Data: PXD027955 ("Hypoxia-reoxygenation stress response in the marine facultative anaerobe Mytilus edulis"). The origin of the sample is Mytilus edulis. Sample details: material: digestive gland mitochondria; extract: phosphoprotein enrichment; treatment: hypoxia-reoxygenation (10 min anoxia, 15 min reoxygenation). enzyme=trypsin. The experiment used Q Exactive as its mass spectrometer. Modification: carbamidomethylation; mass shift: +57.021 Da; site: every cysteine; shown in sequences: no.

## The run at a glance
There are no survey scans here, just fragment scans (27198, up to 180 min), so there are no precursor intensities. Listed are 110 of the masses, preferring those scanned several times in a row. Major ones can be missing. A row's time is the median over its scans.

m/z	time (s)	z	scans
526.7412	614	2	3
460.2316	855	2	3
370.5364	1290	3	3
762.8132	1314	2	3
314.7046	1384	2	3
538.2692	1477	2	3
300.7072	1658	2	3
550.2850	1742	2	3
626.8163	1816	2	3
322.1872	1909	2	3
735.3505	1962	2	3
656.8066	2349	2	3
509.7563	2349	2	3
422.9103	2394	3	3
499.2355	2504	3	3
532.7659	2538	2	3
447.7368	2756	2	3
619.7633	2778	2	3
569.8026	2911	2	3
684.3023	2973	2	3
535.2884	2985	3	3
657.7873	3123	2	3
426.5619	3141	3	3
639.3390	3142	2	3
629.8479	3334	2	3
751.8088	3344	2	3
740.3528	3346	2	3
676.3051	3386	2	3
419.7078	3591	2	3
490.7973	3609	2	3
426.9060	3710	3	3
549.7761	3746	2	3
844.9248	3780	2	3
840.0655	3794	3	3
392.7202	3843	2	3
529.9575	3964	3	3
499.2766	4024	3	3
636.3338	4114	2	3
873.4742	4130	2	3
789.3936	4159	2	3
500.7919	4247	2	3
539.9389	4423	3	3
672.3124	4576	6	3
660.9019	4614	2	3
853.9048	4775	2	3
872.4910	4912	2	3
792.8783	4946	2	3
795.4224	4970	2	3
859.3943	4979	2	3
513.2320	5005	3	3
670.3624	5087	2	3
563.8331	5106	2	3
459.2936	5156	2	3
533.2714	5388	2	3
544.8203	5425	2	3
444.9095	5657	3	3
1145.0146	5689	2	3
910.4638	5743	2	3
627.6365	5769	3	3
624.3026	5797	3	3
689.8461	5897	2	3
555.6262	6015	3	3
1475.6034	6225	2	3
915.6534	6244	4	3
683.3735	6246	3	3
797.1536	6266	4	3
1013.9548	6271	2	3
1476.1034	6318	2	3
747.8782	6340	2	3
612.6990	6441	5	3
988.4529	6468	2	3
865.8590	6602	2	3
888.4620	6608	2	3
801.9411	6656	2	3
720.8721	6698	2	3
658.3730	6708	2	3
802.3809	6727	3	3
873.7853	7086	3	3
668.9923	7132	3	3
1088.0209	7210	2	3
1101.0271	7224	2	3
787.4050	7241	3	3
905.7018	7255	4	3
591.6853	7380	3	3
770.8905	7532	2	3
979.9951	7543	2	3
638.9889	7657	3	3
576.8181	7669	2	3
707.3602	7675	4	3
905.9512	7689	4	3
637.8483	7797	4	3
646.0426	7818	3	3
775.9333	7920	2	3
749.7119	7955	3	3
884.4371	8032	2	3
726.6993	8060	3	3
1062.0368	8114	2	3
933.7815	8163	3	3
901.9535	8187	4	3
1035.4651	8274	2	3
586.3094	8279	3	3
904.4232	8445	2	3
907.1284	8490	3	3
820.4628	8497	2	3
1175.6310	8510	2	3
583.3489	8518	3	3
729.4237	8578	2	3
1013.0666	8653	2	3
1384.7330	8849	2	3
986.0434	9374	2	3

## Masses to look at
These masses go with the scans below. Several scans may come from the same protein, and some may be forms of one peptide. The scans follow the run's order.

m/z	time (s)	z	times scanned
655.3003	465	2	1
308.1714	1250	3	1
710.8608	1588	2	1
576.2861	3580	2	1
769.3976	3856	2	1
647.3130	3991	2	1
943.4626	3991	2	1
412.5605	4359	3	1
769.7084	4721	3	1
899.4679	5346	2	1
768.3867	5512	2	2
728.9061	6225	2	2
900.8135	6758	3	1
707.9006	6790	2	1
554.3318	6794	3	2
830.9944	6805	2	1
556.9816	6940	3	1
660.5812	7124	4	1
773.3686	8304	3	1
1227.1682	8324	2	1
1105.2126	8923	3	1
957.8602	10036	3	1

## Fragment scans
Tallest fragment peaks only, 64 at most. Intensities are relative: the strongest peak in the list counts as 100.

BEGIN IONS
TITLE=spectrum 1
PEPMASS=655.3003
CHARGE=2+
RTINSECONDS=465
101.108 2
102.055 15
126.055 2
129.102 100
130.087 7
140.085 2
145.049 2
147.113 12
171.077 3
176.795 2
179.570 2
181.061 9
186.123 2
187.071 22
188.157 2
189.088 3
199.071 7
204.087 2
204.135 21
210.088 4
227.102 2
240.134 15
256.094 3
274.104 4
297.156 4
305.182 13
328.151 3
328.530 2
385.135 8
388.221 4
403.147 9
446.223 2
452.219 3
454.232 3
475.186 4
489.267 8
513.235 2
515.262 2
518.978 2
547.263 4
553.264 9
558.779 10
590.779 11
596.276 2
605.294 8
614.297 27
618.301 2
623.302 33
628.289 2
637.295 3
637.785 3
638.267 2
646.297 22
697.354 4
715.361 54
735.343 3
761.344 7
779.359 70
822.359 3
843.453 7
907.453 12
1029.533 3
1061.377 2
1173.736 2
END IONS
Identified fragments: imm K = 101.108; a1 = 102.055; y1-H2O = 129.102; y1-NH3 = 130.087; y1 = 147.113; y2-H2O = 186.123; int. GE = 187.071; a2 = 189.088; b2-H2O = 199.071; y2 = 204.135; int. PE = 227.102; b3-H2O = 256.094; b3 = 274.104; y3 = 305.182; int. PET = 328.151; b4-H2O = 385.135; y4-CH4SO = 388.221; b4 = 403.147; y4 = 452.219; y8++ = 454.232; int. PETM[Oxidation] = 475.186; y5-CH4SO = 489.267; b5-H2O = 513.235; y10-CH4SO++ = 515.262; y10++ = 547.263; y5 = 553.264; y11-CH4SO++ = 558.779; y11++ = 590.779; parent-CH4SO++ = 623.302; b6 = 628.289; parent-H2O++ = 646.297; y7-CH4SO = 715.361; y7-H2O = 761.344; y7 = 779.359; y8-CH4SO = 843.453; y8 = 907.453
Top candidate: ESGEKPETM[Oxidation]TGK (confidence 99%)
From: HM13 (MEDL_18272, A0A8S3RFK2)

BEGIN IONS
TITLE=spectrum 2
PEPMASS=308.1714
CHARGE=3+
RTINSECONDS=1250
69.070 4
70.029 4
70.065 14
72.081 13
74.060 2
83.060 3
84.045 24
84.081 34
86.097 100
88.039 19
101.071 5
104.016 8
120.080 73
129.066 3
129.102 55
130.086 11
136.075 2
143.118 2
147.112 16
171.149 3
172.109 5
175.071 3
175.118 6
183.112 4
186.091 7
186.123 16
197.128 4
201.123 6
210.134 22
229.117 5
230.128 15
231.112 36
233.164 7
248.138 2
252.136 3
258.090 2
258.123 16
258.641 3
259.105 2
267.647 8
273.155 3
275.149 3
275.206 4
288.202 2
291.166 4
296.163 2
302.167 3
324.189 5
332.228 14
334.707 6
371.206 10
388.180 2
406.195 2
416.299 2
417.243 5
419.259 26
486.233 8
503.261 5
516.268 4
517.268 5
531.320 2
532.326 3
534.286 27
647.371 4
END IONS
Identified fragments: y1++ = 74.060; imm Q-NH3 = 84.045; imm K-NH3 = 84.081; imm L/I = 86.097; imm D = 88.039; a1 = 101.071; imm F = 120.080; y1-H2O = 129.102; y1-NH3 = 130.086; y1 = 147.112; int. GK = 186.123; int. LD-CO = 201.123; y4++ = 210.134; int. LD = 229.117; a2 = 248.138; b2-H2O = 258.123; y5-H2O++ = 258.641; b2-NH3 = 259.105; y5++ = 267.647; int. SGK = 273.155; y2 = 275.206; parent-H2O+++ = 302.167; y6++ = 324.189; y3 = 332.228; b3-H2O = 371.206; int. DSGK = 388.180; y4 = 419.259; b4-H2O = 486.233; y5 = 534.286; y6 = 647.371
Top candidate: QFLDSGKK (confidence 99%)
From: UTP--glucose-1-phosphate uridylyltransferase (MEDL_63916, A0A8S3VF90)

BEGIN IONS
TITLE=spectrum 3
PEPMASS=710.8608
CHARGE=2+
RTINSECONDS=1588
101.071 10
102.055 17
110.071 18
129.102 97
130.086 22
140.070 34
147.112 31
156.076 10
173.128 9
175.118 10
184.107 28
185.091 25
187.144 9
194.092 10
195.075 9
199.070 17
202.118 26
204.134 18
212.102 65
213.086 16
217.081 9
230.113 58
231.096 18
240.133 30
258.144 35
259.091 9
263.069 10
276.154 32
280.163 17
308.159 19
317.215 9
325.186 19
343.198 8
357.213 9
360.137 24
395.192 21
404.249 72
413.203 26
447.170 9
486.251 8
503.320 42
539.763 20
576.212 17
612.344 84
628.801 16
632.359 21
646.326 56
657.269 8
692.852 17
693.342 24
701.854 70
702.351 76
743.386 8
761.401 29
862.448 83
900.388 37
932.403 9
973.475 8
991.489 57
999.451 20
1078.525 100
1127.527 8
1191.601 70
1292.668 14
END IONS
Identified fragments: a1 = 101.071; imm E = 102.055; y1-H2O = 129.102; y1-NH3 = 130.086; y1 = 147.112; int. SE-H2O = 199.070; a2 = 202.118; b2-H2O = 212.102; b2-NH3 = 213.086; int. SE = 217.081; b2 = 230.113; int. ET = 231.096; y2-H2O = 258.144; int. EE = 259.091; y2 = 276.154; b3-H2O = 325.186; b3 = 343.198; int. EVK = 357.213; int. ETE = 360.137; y3 = 404.249; b4-NH3 = 413.203; int. SETE = 447.170; int. EEVK = 486.251; y4 = 503.320; y9++ = 539.763; b11-H2O++ = 628.801; y5 = 632.359; parent-H2O++ = 701.854; parent-NH3++ = 702.351; y6-H2O = 743.386; y6 = 761.401; y7 = 862.448; b8-H2O = 900.388; y8-H2O = 973.475; y8 = 991.489; b9-H2O = 999.451; y9 = 1078.525; y10 = 1191.601; y11 = 1292.668
Top candidate: QTLSETEEVKEK (confidence 99%)
From: Uncharacterized protein C16G5.07c,Stomatin-like protein 2, mitochondrial (MEDL_5440, A0A8S3Q175)

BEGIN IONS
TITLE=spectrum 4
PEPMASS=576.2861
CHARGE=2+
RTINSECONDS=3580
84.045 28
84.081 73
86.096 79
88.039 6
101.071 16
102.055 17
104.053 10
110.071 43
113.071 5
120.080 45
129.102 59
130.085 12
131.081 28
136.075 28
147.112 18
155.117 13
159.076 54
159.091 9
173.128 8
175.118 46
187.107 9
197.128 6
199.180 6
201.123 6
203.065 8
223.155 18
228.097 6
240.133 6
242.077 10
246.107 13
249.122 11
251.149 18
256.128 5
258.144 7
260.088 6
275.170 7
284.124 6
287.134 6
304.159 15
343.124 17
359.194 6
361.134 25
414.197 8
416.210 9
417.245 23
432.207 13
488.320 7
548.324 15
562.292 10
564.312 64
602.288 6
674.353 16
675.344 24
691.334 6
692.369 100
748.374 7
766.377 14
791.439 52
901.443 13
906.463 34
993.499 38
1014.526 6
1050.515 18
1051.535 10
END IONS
Identified fragments: imm E-H2O = 84.045; imm L/I = 86.096; imm D = 88.039; imm Q = 101.071; imm E = 102.055; imm F = 120.080; a2 = 131.081; b2 = 159.076; y1 = 175.118; int. SD = 203.065; b3-H2O = 228.097; int. GSD-H2O = 242.077; b3 = 246.107; int. GSD = 260.088; y2-NH3 = 287.134; y2 = 304.159; b4-H2O = 343.124; b4 = 361.134; y3 = 417.245; y4 = 564.312; y5-H2O = 674.353; y5-NH3 = 675.344; y5 = 692.369; y6 = 791.439; y7 = 906.463; y8 = 993.499; y9 = 1050.515
Top candidate: TGSDVQFIER (confidence 99%)
From: UTP--glucose-1-phosphate uridylyltransferase (MEDL_63916, A0A8S3VF90)

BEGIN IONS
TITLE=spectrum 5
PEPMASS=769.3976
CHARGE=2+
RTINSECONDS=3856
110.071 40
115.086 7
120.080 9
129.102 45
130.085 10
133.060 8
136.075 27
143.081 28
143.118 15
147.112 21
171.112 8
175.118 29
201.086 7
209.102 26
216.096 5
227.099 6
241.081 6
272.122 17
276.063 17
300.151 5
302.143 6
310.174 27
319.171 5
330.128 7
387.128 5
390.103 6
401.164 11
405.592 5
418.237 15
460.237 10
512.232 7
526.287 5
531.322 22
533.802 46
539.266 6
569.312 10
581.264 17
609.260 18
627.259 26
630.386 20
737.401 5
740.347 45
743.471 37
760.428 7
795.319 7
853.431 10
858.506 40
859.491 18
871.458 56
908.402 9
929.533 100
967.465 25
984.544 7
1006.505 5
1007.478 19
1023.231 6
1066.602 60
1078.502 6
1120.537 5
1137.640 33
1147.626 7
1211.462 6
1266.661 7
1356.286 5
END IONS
Identified fragments: imm H = 110.071; a2 = 115.086; b2 = 143.081; y1 = 175.118; int. AE = 201.086; int. AH = 209.102; b3 = 272.122; int. ADL = 300.151; y3-NH3 = 302.143; y3 = 319.171; int. AEE = 330.128; b4 = 401.164; y4 = 418.237; y5 = 531.322; y10++ = 533.802; y11++ = 569.312; a6 = 581.264; b6 = 609.260; y6 = 630.386; y7 = 743.471; b8 = 795.319; y8 = 858.506; b9 = 908.402; y9 = 929.533; b10 = 1007.478; y10 = 1066.602; b11 = 1120.537; y11 = 1137.640; y12 = 1266.661
Top candidate: AAEEAHADLVIVGSR (confidence 99%)
From: UspA domain-containing protein (MEDL_14608, A0A8S3QYF4)

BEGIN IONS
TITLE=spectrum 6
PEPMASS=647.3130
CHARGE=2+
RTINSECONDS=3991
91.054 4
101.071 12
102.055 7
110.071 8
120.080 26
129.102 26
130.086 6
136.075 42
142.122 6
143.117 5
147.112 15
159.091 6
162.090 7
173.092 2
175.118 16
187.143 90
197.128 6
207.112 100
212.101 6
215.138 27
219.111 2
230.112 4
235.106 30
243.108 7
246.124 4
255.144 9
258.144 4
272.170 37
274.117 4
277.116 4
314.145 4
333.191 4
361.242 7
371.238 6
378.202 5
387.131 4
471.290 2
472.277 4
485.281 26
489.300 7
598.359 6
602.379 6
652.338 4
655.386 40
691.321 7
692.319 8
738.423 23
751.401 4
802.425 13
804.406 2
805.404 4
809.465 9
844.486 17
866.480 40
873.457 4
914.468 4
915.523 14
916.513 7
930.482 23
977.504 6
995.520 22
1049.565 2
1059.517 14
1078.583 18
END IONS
Identified fragments: imm E = 102.055; imm F = 120.080; y1 = 175.118; a2 = 207.112; b2 = 235.106; y2-NH3 = 255.144; y2 = 272.170; y3 = 371.238; y4 = 485.281; y5 = 598.359; y6 = 655.386; y7-CH4SO = 738.423; y7 = 802.425; y8-CH4SO = 809.465; y9-CH4SO = 866.480; y8 = 873.457; y9 = 930.482; y10-CH4SO = 995.520; y10 = 1059.517
Top candidate: SFEGAM[Oxidation]GINVPR (confidence 99%)
From: UTP--glucose-1-phosphate uridylyltransferase (MEDL_63916, A0A8S3VF90)
Apparently also in the isolation window: TIYAGNAIQTLK/2 at m/z 646.86, with y1 = 147.112; b2 = 215.138; y3 = 361.242; b3 = 378.202; y4 = 489.300; y8 = 844.486; y9 = 915.523; y10 = 1078.583

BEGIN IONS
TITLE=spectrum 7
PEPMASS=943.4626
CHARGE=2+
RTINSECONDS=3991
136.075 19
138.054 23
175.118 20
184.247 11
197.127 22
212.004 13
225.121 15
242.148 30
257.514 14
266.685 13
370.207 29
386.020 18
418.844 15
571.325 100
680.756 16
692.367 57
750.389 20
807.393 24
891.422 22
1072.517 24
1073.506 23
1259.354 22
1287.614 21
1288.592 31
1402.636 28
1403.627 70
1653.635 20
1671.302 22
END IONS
Identified fragments: y1 = 175.118; b2-NH3 = 225.121; b2 = 242.148; b3 = 370.207; y6 = 692.367; y7 = 807.393; y9 = 1072.517; y11 = 1287.614; y12 = 1402.636
Top candidate: LQQIDSQQHDMLSSVR with an M+1 precursor (confidence 90%); LQQIDSQ[Deamidated]QHDMLSSVR (confidence 5%)
Either deamidation, or the instrument picked a heavier isotope.
From: Uncharacterized protein (MEDL_45509, A0A8S3TGV4)

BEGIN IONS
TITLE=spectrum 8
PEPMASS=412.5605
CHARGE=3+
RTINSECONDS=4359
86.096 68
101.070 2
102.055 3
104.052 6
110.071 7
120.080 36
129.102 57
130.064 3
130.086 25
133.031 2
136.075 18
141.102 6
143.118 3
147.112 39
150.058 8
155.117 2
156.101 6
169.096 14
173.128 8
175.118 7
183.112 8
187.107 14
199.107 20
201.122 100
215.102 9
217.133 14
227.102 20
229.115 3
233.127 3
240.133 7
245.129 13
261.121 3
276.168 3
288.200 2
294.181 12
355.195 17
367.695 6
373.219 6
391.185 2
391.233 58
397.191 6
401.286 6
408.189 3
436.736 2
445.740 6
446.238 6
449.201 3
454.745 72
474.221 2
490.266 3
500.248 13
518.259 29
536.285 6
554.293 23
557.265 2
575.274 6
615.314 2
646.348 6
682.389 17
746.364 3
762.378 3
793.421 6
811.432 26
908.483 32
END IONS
Identified fragments: imm L/I = 86.096; imm E = 102.055; imm F = 120.080; y1-H2O = 129.102; y1-NH3 = 130.086; imm Y = 136.075; y1 = 147.112; a2 = 187.107; int. PE-CO = 199.107; int. DL-CO = 201.122; b2 = 215.102; int. PF-CO = 217.133; int. PE = 227.102; int. DL = 229.115; int. YP-CO = 233.127; int. PF = 245.129; int. YP = 261.121; y2-H2O = 276.168; y2 = 294.181; int. PEK = 355.195; y3-H2O = 373.219; y3 = 391.233; int. YPF = 408.189; y7-H2O++ = 445.740; y7-H2O++ 13C = 446.238; y7++ = 454.745; int. PEKY = 518.259; y4-H2O = 536.285; int. PEKYP = 615.314; int. PEKYPF = 762.378; y6-H2O = 793.421; y6 = 811.432; y7 = 908.483
Top candidate: VDLPEKYPFK (confidence 99%)
From: Ubiquitin-conjugating enzyme E2 H (MEDL_35518, A0A8S3STM3)

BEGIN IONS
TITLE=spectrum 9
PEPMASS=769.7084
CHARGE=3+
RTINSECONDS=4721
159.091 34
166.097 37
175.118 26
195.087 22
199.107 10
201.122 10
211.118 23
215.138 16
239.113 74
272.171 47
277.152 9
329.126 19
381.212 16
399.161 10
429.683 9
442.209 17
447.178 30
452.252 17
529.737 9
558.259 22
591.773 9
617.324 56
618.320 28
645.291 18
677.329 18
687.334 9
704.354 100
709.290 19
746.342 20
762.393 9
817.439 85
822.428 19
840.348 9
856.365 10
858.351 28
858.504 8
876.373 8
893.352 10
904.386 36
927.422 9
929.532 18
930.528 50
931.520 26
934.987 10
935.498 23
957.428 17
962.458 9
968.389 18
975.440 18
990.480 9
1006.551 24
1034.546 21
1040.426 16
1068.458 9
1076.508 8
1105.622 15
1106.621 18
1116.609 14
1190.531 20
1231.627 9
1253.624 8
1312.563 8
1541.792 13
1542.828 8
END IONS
Identified fragments: imm W = 159.091; y2-NH3 = 201.122; b4 = 399.161; b9-H2O++ = 429.683; b11-H2O++ = 529.737; y6 = 617.324; y7-NH3 = 687.334; y7 = 704.354; y8 = 817.439; b9-H2O = 858.351; b9 = 876.373; y9 = 930.528; b10-H2O = 957.428; b10 = 975.440; y10 = 1116.609; b12 = 1190.531
Top candidate: SSHSSSTTTVTNWLISPTNSAK with an M+1 precursor (confidence 50%); SSHSSSTTTVTN[Deamidated]WLISPTNSAK (confidence 40%)
Either deamidation, or the instrument picked a heavier isotope.
From: Uncharacterized protein (MEDL_45509, A0A8S3TGV4)

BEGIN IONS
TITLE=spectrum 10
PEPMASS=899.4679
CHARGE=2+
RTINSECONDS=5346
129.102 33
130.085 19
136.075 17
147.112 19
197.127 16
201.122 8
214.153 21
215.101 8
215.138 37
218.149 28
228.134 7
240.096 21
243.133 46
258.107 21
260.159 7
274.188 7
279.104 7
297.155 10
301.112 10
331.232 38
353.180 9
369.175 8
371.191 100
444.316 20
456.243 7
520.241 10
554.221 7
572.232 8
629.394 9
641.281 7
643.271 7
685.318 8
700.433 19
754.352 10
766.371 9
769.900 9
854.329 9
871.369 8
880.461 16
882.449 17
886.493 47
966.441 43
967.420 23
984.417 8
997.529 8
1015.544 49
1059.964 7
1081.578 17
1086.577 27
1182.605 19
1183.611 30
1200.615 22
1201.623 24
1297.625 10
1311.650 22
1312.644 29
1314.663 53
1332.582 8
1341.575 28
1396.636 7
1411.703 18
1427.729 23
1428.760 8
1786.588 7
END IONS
Identified fragments: y1-H2O = 129.102; y1-NH3 = 130.085; y1 = 147.112; y2-NH3 = 201.122; a2 = 215.138; y2 = 218.149; int. IN = 228.134; int. EQ-H2O = 240.096; b2 = 243.133; int. EQ = 258.107; y3 = 331.232; b3-H2O = 353.180; b3 = 371.191; y4 = 444.316; y6 = 629.394; y7 = 700.433; b7-NH3 = 766.371; y9 = 886.493; y10-H2O = 997.529; y10 = 1015.544; y11 = 1086.577; y12-H2O = 1182.605; y12 = 1200.615; y12 13C = 1201.623; y13-NH3 = 1297.625; y13 = 1314.663; y14 = 1427.729
Top candidate: LEQINNAEGEANAILAK (confidence 99%)
From: Uncharacterized protein C16G5.07c,Stomatin-like protein 2, mitochondrial (MEDL_5440, A0A8S3Q175)

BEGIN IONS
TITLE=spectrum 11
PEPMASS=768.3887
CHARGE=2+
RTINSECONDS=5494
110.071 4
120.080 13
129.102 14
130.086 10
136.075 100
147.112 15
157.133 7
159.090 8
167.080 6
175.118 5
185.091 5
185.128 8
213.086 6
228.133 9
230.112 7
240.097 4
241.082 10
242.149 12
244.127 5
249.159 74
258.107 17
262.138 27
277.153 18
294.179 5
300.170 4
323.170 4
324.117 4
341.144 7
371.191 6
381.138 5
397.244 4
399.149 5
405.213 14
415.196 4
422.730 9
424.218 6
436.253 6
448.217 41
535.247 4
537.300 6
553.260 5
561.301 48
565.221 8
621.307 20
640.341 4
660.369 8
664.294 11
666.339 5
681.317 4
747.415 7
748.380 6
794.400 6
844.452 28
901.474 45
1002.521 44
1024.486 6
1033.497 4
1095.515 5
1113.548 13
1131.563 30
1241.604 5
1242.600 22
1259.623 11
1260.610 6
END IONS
Identified fragments: y1-H2O = 129.102; y1-NH3 = 130.086; imm Y = 136.075; y1 = 147.112; imm W = 159.090; int. PS-H2O = 167.080; int. PS = 185.091; int. QE-CO = 230.112; int. QE-H2O = 240.097; int. LQ = 242.149; y2-H2O = 244.127; a2 = 249.159; int. QE = 258.107; y2 = 262.138; b2 = 277.153; int. LW = 300.170; int. LQE = 371.191; int. PSVL = 397.244; b3 = 405.213; int. LWD = 415.196; y7++ = 422.730; y3 = 448.217; y4 = 561.301; y11-H2O++ = 621.307; y5 = 660.369; y7 = 844.452; y8 = 901.474; y9 = 1002.521; y10-H2O = 1113.548; y10 = 1131.563; y11-H2O = 1241.604; y11-NH3 = 1242.600; y11 = 1259.623
Top candidate: YLQETGPSVLWDK (confidence 99%)
From: UTP--glucose-1-phosphate uridylyltransferase (MEDL_63916, A0A8S3VF90)

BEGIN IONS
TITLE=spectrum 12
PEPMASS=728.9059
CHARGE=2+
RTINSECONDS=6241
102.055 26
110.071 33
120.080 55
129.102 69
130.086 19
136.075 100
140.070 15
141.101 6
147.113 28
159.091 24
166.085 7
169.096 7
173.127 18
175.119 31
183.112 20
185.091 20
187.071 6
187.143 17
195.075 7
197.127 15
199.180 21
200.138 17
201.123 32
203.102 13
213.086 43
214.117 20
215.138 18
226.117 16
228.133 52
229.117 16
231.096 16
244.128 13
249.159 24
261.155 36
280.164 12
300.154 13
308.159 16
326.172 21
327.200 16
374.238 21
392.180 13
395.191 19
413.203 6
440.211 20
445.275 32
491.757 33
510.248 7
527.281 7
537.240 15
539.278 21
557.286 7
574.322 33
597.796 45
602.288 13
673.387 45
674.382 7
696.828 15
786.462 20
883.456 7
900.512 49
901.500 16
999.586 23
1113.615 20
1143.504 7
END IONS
Identified fragments: a1 = 102.055; y1-H2O = 129.102; y1-NH3 = 130.086; y1 = 147.113; a2 = 203.102; b2-H2O = 213.086; b2 = 231.096; y2-NH3 = 244.128; y2 = 261.155; int. VEA = 300.154; b3-H2O = 326.172; int. LNV = 327.200; y3 = 374.238; b4-H2O = 440.211; y4 = 445.275; b5-H2O = 539.278; b5 = 557.286; y5 = 574.322; y6 = 673.387; y7 = 786.462; y8 = 900.512; y9 = 999.586; y10 = 1113.615
Top candidate: ETLNVNIVEALNK (confidence 99%)
From: Uncharacterized protein C16G5.07c,Stomatin-like protein 2, mitochondrial (MEDL_5440, A0A8S3Q175)

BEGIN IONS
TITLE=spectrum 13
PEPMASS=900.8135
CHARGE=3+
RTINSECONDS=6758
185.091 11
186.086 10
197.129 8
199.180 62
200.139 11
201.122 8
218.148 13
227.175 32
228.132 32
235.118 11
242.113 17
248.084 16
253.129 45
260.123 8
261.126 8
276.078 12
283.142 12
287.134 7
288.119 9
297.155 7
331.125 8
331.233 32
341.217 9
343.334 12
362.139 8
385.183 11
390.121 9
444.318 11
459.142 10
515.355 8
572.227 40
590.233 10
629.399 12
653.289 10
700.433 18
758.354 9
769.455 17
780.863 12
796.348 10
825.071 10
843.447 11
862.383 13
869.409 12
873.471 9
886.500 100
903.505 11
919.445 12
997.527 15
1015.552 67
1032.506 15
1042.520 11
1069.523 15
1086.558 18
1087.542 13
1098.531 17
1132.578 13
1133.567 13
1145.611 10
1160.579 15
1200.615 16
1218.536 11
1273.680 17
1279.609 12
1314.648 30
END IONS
Relative to scan 10, this peptide measures about 902.50 Da heavier. The peaks in common include scan 10's y4, y6, y7, y9, y10, y11, y12 and y13. Moved by the same mass: scan 10's b2 to 1145.611 (b10 here), b3 to 1273.680 (b11 here).
Identified fragments: int. NA = 186.086; a2 = 199.180; y2-H2O = 200.139; y2-NH3 = 201.122; y2 = 218.148; b2 = 227.175; int. LN = 228.132; int. SEA = 288.119; int. NSE = 331.125; y3 = 331.233; b3 = 341.217; y4 = 444.318; y5 = 515.355; y6 = 629.399; y7 = 700.433; b15++ = 843.447; y9 = 886.500; b8 = 903.505; y10-H2O = 997.527; y10 = 1015.552; y11 = 1086.558; b10 = 1145.611; y12 = 1200.615; b11 = 1273.680; y13 = 1314.648
Top candidate: ILNSEAFKLEQINNAEGEANAILAK (confidence 99%)
From: Uncharacterized protein C16G5.07c,Stomatin-like protein 2, mitochondrial (MEDL_5440, A0A8S3Q175)

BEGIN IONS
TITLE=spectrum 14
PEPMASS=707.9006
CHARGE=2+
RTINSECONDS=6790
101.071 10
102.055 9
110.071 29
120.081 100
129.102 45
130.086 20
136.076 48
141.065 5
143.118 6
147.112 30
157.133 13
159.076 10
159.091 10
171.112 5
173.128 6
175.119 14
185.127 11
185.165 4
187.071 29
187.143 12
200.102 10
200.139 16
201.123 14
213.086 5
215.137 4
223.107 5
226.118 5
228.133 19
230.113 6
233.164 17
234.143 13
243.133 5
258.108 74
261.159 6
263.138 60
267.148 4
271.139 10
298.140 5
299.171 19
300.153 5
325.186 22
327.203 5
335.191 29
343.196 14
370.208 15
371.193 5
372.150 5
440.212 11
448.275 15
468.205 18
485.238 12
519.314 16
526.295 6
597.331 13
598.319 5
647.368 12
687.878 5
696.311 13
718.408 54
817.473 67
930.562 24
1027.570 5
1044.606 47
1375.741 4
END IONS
Identified fragments: imm Q = 101.071; y1-H2O = 129.102; y1-NH3 = 130.086; int. VA-CO = 143.118; y1 = 147.112; int. AI-CO = 157.133; a2 = 159.076; int. VA = 171.112; int. AI = 185.127; b2 = 187.071; int. IT-CO = 187.143; int. AQ = 200.102; int. IN-CO = 200.139; int. IT = 215.137; int. IN = 228.133; a3 = 230.113; y2 = 234.143; b3 = 258.108; int. AQA = 271.139; int. AIN = 299.171; int. DAI = 300.153; int. NIV = 327.203; y3 = 335.191; a4 = 343.196; int. VAQA = 370.208; b4 = 371.193; y4 = 448.275; b5-NH3 = 468.205; b5 = 485.238; y5 = 519.314; b6 = 598.319; y6 = 647.368; y7 = 718.408; y8 = 817.473; y9 = 930.562; y10-NH3 = 1027.570; y10 = 1044.606
Top candidate: ADAINIVAQAITSK (confidence 99%)
From: Uncharacterized protein C16G5.07c,Stomatin-like protein 2, mitochondrial (MEDL_5440, A0A8S3Q175)

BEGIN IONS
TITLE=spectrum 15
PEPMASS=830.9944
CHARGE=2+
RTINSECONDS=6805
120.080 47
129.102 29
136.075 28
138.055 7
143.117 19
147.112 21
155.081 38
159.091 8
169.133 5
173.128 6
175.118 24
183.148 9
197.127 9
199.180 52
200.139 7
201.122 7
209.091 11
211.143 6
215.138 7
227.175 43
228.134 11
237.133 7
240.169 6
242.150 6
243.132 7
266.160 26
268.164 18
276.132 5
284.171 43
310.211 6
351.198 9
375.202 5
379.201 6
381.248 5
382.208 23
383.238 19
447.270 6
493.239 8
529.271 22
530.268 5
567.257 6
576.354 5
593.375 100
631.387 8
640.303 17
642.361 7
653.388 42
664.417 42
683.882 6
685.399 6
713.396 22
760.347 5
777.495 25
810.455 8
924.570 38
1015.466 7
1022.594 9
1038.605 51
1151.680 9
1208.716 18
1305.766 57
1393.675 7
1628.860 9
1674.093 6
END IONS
Identified fragments: imm F = 120.080; y1-H2O = 129.102; y1 = 147.112; int. PG = 155.081; int. PI-CO = 183.148; a2 = 199.180; int. IN-CO = 200.139; int. PI = 211.143; int. LE-CO = 215.138; b2 = 227.175; int. IN = 228.134; int. VH = 237.133; int. LE = 243.132; y2-H2O = 266.160; int. PGI = 268.164; y2 = 284.171; int. PIV = 310.211; int. INF = 375.202; int. APIV = 381.248; int. PGIN = 382.208; y3 = 383.238; int. PIVH = 447.270; y10++ = 576.354; y5 = 593.375; int. PGINFL = 642.361; y12++ = 653.388; y6 = 664.417; y7 = 777.495; y8 = 924.570; y9 = 1038.605; y10 = 1151.680; y11 = 1208.716; y12 = 1305.766
Top candidate: ILEPGINFLAPIVHK (confidence 99%)
From: Uncharacterized protein C16G5.07c,Stomatin-like protein 2, mitochondrial (MEDL_5440, A0A8S3Q175)

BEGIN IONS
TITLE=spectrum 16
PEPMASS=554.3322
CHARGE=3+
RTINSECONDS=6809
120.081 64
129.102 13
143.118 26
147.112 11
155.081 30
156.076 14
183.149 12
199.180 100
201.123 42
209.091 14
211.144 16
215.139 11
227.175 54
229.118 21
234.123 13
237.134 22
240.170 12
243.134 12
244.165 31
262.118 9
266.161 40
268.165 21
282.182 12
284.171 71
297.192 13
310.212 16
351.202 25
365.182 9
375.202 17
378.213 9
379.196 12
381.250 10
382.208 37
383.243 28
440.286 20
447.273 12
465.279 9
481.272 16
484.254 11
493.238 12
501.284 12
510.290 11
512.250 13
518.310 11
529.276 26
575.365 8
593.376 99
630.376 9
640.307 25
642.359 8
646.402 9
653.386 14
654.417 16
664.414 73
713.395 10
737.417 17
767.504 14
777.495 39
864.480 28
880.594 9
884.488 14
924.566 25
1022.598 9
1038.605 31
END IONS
The same neutral mass as scan 15, in a different charge state and at about the same time. Recurring here: scan 15's y2, y3, y5, y6, y7, y8, y9 and y12++.
Identified fragments: imm F = 120.081; y1-H2O = 129.102; y1 = 147.112; int. PG = 155.081; int. PI-CO = 183.149; a2 = 199.180; int. PI = 211.144; int. LE-CO = 215.139; b2 = 227.175; int. NF-CO = 234.123; int. VH = 237.134; int. LE = 243.134; int. NF = 262.118; y2-H2O = 266.161; int. PGI = 268.165; int. LAP = 282.182; y2 = 284.171; y5++ = 297.192; int. PIV = 310.212; int. INF = 375.202; int. APIV = 381.250; int. PGIN = 382.208; y3 = 383.243; int. PIVH = 447.273; b5 = 510.290; int. PGINF = 529.276; y5 = 593.376; int. PGINFL = 642.359; y12++ = 653.386; y6 = 664.414; b7 = 737.417; y7 = 777.495; b8 = 884.488; y8 = 924.566; y9 = 1038.605
Top candidate: ILEPGINFLAPIVHK (confidence 99%)
From: Uncharacterized protein C16G5.07c,Stomatin-like protein 2, mitochondrial (MEDL_5440, A0A8S3Q175)

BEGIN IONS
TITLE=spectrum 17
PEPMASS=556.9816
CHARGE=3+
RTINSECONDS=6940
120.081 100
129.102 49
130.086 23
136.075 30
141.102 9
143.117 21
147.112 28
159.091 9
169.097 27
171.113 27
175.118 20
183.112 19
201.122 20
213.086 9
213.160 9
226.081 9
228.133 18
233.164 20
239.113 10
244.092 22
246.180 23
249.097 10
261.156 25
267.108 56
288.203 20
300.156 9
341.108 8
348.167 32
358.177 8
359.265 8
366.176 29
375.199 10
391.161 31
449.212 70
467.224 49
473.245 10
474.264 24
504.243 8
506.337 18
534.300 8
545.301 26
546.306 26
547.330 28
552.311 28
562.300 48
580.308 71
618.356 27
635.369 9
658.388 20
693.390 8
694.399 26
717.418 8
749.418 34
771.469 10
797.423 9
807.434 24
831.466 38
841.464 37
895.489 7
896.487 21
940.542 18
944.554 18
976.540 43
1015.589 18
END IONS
Identified fragments: imm F = 120.081; y1-H2O = 129.102; y1-NH3 = 130.086; int. LG-CO = 143.117; y1 = 147.112; int. LG = 171.113; int. VT-H2O = 183.112; int. VT = 201.122; int. IV = 213.160; int. NE-H2O = 226.081; int. LN = 228.133; a2 = 239.113; int. NE = 244.092; y2 = 246.180; b2-H2O = 249.097; b2 = 267.108; b3-H2O = 348.167; y3 = 359.265; b3 = 366.176; int. NEF = 391.161; b4-H2O = 449.212; b4 = 467.224; int. LNEF = 504.243; y4 = 506.337; a5 = 552.311; b5-H2O = 562.300; b5 = 580.308; y5 = 635.369; b6 = 693.390; y6 = 749.418; b8 = 807.434; y9 = 976.540
Top candidate: HEVTILGGLNEFIVK (confidence 99%)
From: Ubiquitin-conjugating enzyme E2 H (MEDL_35518, A0A8S3STM3)

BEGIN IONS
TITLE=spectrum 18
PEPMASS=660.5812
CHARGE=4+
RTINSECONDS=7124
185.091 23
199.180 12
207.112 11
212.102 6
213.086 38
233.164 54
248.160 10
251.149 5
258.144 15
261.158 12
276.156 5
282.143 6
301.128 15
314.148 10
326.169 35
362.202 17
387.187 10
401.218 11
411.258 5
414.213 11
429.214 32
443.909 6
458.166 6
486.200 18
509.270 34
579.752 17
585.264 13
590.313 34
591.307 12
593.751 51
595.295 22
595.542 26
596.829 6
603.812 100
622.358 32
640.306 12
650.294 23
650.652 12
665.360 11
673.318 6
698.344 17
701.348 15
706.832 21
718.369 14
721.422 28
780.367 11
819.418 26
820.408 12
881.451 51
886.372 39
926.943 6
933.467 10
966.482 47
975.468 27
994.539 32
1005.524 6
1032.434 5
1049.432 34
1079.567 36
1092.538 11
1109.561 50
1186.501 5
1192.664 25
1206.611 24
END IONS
Identified fragments: a2 = 233.164; y2-H2O = 258.144; b2 = 261.158; y2 = 276.156; int. PPS = 282.143; y3-H2O = 387.187; int. YHL = 414.213; int. PPSF = 429.214; y11+++ = 443.909; int. PNMD = 458.166; y5 = 590.313; y10++ = 596.829; int. PPSFPN = 640.306; y16+++ = 650.652; y11++ = 665.360; y6-NH3 = 701.348; y6 = 718.369; b13++ = 780.367; y7 = 819.418; y15++ = 926.943; y8 = 966.482; y16++ = 975.468; y9 = 1079.567
Top candidate: FIPPSFPNMDYHLIFTQGKEEK with an M+1 precursor (confidence 99%)
From: HM13 (MEDL_18272, A0A8S3RFK2)

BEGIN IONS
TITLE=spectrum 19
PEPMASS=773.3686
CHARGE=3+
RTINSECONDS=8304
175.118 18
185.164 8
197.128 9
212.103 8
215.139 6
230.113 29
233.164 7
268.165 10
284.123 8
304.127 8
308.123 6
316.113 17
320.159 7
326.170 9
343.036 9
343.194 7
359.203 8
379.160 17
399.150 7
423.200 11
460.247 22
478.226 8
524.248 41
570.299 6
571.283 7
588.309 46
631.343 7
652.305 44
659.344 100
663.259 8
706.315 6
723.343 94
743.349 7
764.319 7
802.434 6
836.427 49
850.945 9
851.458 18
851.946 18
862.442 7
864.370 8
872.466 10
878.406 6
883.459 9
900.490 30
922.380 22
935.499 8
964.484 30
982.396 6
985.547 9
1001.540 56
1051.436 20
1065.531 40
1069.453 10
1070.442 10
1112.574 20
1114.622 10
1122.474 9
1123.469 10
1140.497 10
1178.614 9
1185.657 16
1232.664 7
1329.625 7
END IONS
Identified fragments: y1 = 175.118; int. IT-H2O = 197.128; y3++ = 212.103; int. IT = 215.139; int. TQ = 230.113; b3-H2O = 304.127; int. SYG = 308.123; int. EDA = 316.113; int. YGV = 320.159; int. ITQ = 343.194; y3-CH4SO = 359.203; b4 = 379.160; y3 = 423.200; y4-CH4SO = 460.247; b5 = 478.226; y4 = 524.248; y5-CH4SO = 588.309; y5 = 652.305; y6-CH4SO = 659.344; y6-NH3 = 706.315; y6 = 723.343; y7 = 836.427; y8-CH4SO = 900.490; b9 = 922.380; y8 = 964.484; y9-CH4SO = 1001.540; b10-H2O = 1051.436; y9 = 1065.531; y10-CH4SO = 1114.622; b11-H2O = 1122.474; b11-H2O 13C = 1123.469; y10 = 1178.614; y11-CH4SO = 1185.657
Top candidate: ASYGVEDAEFAITQLAQTTM[Oxidation]R (confidence 99%)
From: Uncharacterized protein C16G5.07c,Stomatin-like protein 2, mitochondrial (MEDL_5440, A0A8S3Q175)

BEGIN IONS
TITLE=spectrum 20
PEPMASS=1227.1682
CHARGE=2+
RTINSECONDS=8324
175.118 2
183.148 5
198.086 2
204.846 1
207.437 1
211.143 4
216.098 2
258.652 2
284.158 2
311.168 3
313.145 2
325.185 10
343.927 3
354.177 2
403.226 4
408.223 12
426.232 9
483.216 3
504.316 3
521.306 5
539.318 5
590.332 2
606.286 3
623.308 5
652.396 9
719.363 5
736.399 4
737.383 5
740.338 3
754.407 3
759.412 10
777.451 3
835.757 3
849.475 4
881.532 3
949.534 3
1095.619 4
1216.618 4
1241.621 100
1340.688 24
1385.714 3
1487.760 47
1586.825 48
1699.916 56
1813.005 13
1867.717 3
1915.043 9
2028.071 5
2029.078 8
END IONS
Identified fragments: y1 = 175.118; int. PI-CO = 183.148; b3-H2O = 198.086; int. PI = 211.143; b3 = 216.098; b4 = 313.145; int. PIN = 325.185; int. PQQ = 354.177; y3 = 403.226; b5-H2O = 408.223; b5 = 426.232; int. PQQE = 483.216; int. PINTI = 539.318; b7-H2O = 623.308; int. PINTII = 652.396; b8-H2O = 736.399; b8-NH3 = 737.383; int. PQQEAW = 740.338; b8 = 754.407; y6 = 759.412; b9-H2O = 849.475; b10-NH3 = 949.534; b11-H2O = 1095.619; y10 = 1241.621; y11 = 1340.688; y12 = 1487.760; y13 = 1586.825; y14 = 1699.916; y15 = 1813.005; y17 = 2028.071; y17 13C = 2029.078
Top candidate: GGTPINTIIVFVPQQEAWVVER (confidence 99%)
From: Uncharacterized protein C16G5.07c,Stomatin-like protein 2, mitochondrial (MEDL_5440, A0A8S3Q175)

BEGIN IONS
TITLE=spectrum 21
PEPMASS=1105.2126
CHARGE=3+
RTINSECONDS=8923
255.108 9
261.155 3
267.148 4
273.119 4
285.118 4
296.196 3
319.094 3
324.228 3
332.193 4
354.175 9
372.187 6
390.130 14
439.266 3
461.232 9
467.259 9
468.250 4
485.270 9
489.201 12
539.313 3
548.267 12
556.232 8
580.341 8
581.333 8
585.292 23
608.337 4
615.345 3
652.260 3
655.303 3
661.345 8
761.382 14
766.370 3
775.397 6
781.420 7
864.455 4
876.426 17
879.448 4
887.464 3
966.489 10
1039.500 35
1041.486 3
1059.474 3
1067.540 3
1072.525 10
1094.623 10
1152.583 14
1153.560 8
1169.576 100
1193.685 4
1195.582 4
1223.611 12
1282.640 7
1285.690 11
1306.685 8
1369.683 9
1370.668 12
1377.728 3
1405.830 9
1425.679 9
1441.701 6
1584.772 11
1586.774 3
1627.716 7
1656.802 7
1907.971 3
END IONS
Identified fragments: b3-H2O = 255.108; y2 = 261.155; b3 = 273.119; int. LLP = 324.228; y3 = 332.193; b4-H2O = 354.175; b4 = 372.187; y4 = 461.232; b5-H2O = 467.259; b5-NH3 = 468.250; b5 = 485.270; y5 = 548.267; int. PANTGD = 556.232; b6-H2O = 580.341; b6-NH3 = 581.333; y6 = 661.345; y7 = 775.397; y8 = 876.426; y9 = 1039.500; y10 = 1152.583; y11 = 1223.611; y12 = 1370.668; y13 = 1441.701; b17 = 1656.802
Top candidate: GNTVLLPANTGDVSSMVSQAM[Oxidation]AIYTNLSEANK with an M+1 precursor (confidence 90%); GNTVLLPAN[Deamidated]TGDVSSMVSQAM[Oxidation]AIYTNLSEANK (confidence 5%)
Either deamidation, or the instrument picked a heavier isotope.
From: Uncharacterized protein C16G5.07c,Stomatin-like protein 2, mitochondrial (MEDL_5440, A0A8S3Q175)

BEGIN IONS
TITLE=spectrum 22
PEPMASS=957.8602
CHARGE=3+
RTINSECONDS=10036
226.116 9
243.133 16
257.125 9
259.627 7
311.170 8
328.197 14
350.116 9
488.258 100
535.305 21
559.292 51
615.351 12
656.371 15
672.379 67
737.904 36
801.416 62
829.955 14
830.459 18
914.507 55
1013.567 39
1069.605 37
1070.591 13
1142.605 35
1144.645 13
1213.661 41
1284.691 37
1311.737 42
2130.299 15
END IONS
Identified fragments: int. LE = 243.133; int. NAA = 257.125; y5 = 488.258; y6 = 559.292; int. PVYLAA = 615.351; y7 = 672.379; y8 = 801.416; y9 = 914.507; y10 = 1013.567; b12 = 1069.605; y21-NH3++ = 1070.591; y11 = 1142.605; y12 = 1213.661; y13 = 1284.691; b14 = 1311.737
Top candidate: VGAGAPVYLAAVLEYLAAEVLELAGNAAR (confidence 90%)
From: Histone H2A (MEDL_15135, A0A8S3QVL2)

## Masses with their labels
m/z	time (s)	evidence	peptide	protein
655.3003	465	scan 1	ESGEKPETM[Oxidation]TGK	HM13 (A0A8S3RFK2)
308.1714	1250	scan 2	QFLDSGKK	UTP--glucose-1-phosphate uridylyltransferase (A0A8S3VF90)
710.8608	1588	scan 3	QTLSETEEVKEK	Uncharacterized protein C16G5.07c,Stomatin-like protein 2, mitochondrial (A0A8S3Q175)
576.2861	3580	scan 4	TGSDVQFIER	UTP--glucose-1-phosphate uridylyltransferase (A0A8S3VF90)
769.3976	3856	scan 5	AAEEAHADLVIVGSR	UspA domain-containing protein (A0A8S3QYF4)
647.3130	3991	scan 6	SFEGAM[Oxidation]GINVPR	UTP--glucose-1-phosphate uridylyltransferase (A0A8S3VF90)
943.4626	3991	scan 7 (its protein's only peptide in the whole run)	LQQIDSQQHDMLSSVR with an M+1 precursor	Uncharacterized protein (A0A8S3TGV4) (rests on one peptide)
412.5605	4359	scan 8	VDLPEKYPFK	Ubiquitin-conjugating enzyme E2 H (A0A8S3STM3)
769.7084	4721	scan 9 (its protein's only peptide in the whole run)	SSHSSSTTTVTNWLISPTNSAK with an M+1 precursor (uncertain)	Uncharacterized protein (A0A8S3TGV4) (rests on one peptide)
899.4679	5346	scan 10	LEQINNAEGEANAILAK	Uncharacterized protein C16G5.07c,Stomatin-like protein 2, mitochondrial (A0A8S3Q175)
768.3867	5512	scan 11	YLQETGPSVLWDK	UTP--glucose-1-phosphate uridylyltransferase (A0A8S3VF90)
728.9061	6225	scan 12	ETLNVNIVEALNK	Uncharacterized protein C16G5.07c,Stomatin-like protein 2, mitochondrial (A0A8S3Q175)
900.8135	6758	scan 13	ILNSEAFKLEQINNAEGEANAILAK	Uncharacterized protein C16G5.07c,Stomatin-like protein 2, mitochondrial (A0A8S3Q175)
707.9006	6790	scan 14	ADAINIVAQAITSK	Uncharacterized protein C16G5.07c,Stomatin-like protein 2, mitochondrial (A0A8S3Q175)
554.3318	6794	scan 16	ILEPGINFLAPIVHK	Uncharacterized protein C16G5.07c,Stomatin-like protein 2, mitochondrial (A0A8S3Q175)
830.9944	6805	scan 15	ILEPGINFLAPIVHK	Uncharacterized protein C16G5.07c,Stomatin-like protein 2, mitochondrial (A0A8S3Q175)
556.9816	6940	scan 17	HEVTILGGLNEFIVK	Ubiquitin-conjugating enzyme E2 H (A0A8S3STM3)
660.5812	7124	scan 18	FIPPSFPNMDYHLIFTQGKEEK with an M+1 precursor	HM13 (A0A8S3RFK2)
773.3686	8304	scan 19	ASYGVEDAEFAITQLAQTTM[Oxidation]R	Uncharacterized protein C16G5.07c,Stomatin-like protein 2, mitochondrial (A0A8S3Q175)
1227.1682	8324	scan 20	GGTPINTIIVFVPQQEAWVVER	Uncharacterized protein C16G5.07c,Stomatin-like protein 2, mitochondrial (A0A8S3Q175)
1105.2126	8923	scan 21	GNTVLLPANTGDVSSMVSQAM[Oxidation]AIYTNLSEANK with an M+1 precursor	Uncharacterized protein C16G5.07c,Stomatin-like protein 2, mitochondrial (A0A8S3Q175)
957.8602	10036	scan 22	VGAGAPVYLAAVLEYLAAEVLELAGNAAR	Histone H2A (A0A8S3QVL2)

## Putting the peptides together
- Scans 1 and 18: 2 peptides of HM13 (MEDL_18272, A0A8S3RFK2). These scans cover residues 64-75 and 130-151 of its 373 residues.
- Scans 2, 4, 6 and 11: 4 peptides of UTP--glucose-1-phosphate uridylyltransferase (MEDL_63916, A0A8S3VF90). These scans cover residues 22-31, 73-85, 182-189 and 320-331 of its 450 residues.
- Scans 3, 10, 12, 13, 14, 15, 16, 19, 20 and 21: 9 peptides of Uncharacterized protein C16G5.07c,Stomatin-like protein 2, mitochondrial (MEDL_5440, A0A8S3Q175). These scans cover residues 29-50, 57-71, 85-105, 121-133, 196-220, 225-238, 263-294 and 297-308 of its 342 residues.
- Scans 7 and 9: 2 peptides of Uncharacterized protein (MEDL_45509, A0A8S3TGV4). These scans cover residues 187-202 and 264-285 of its 372 residues.
- Scans 8 and 17: 2 peptides of Ubiquitin-conjugating enzyme E2 H (MEDL_35518, A0A8S3STM3). These scans cover residues 23-37 and 55-64 of its 181 residues.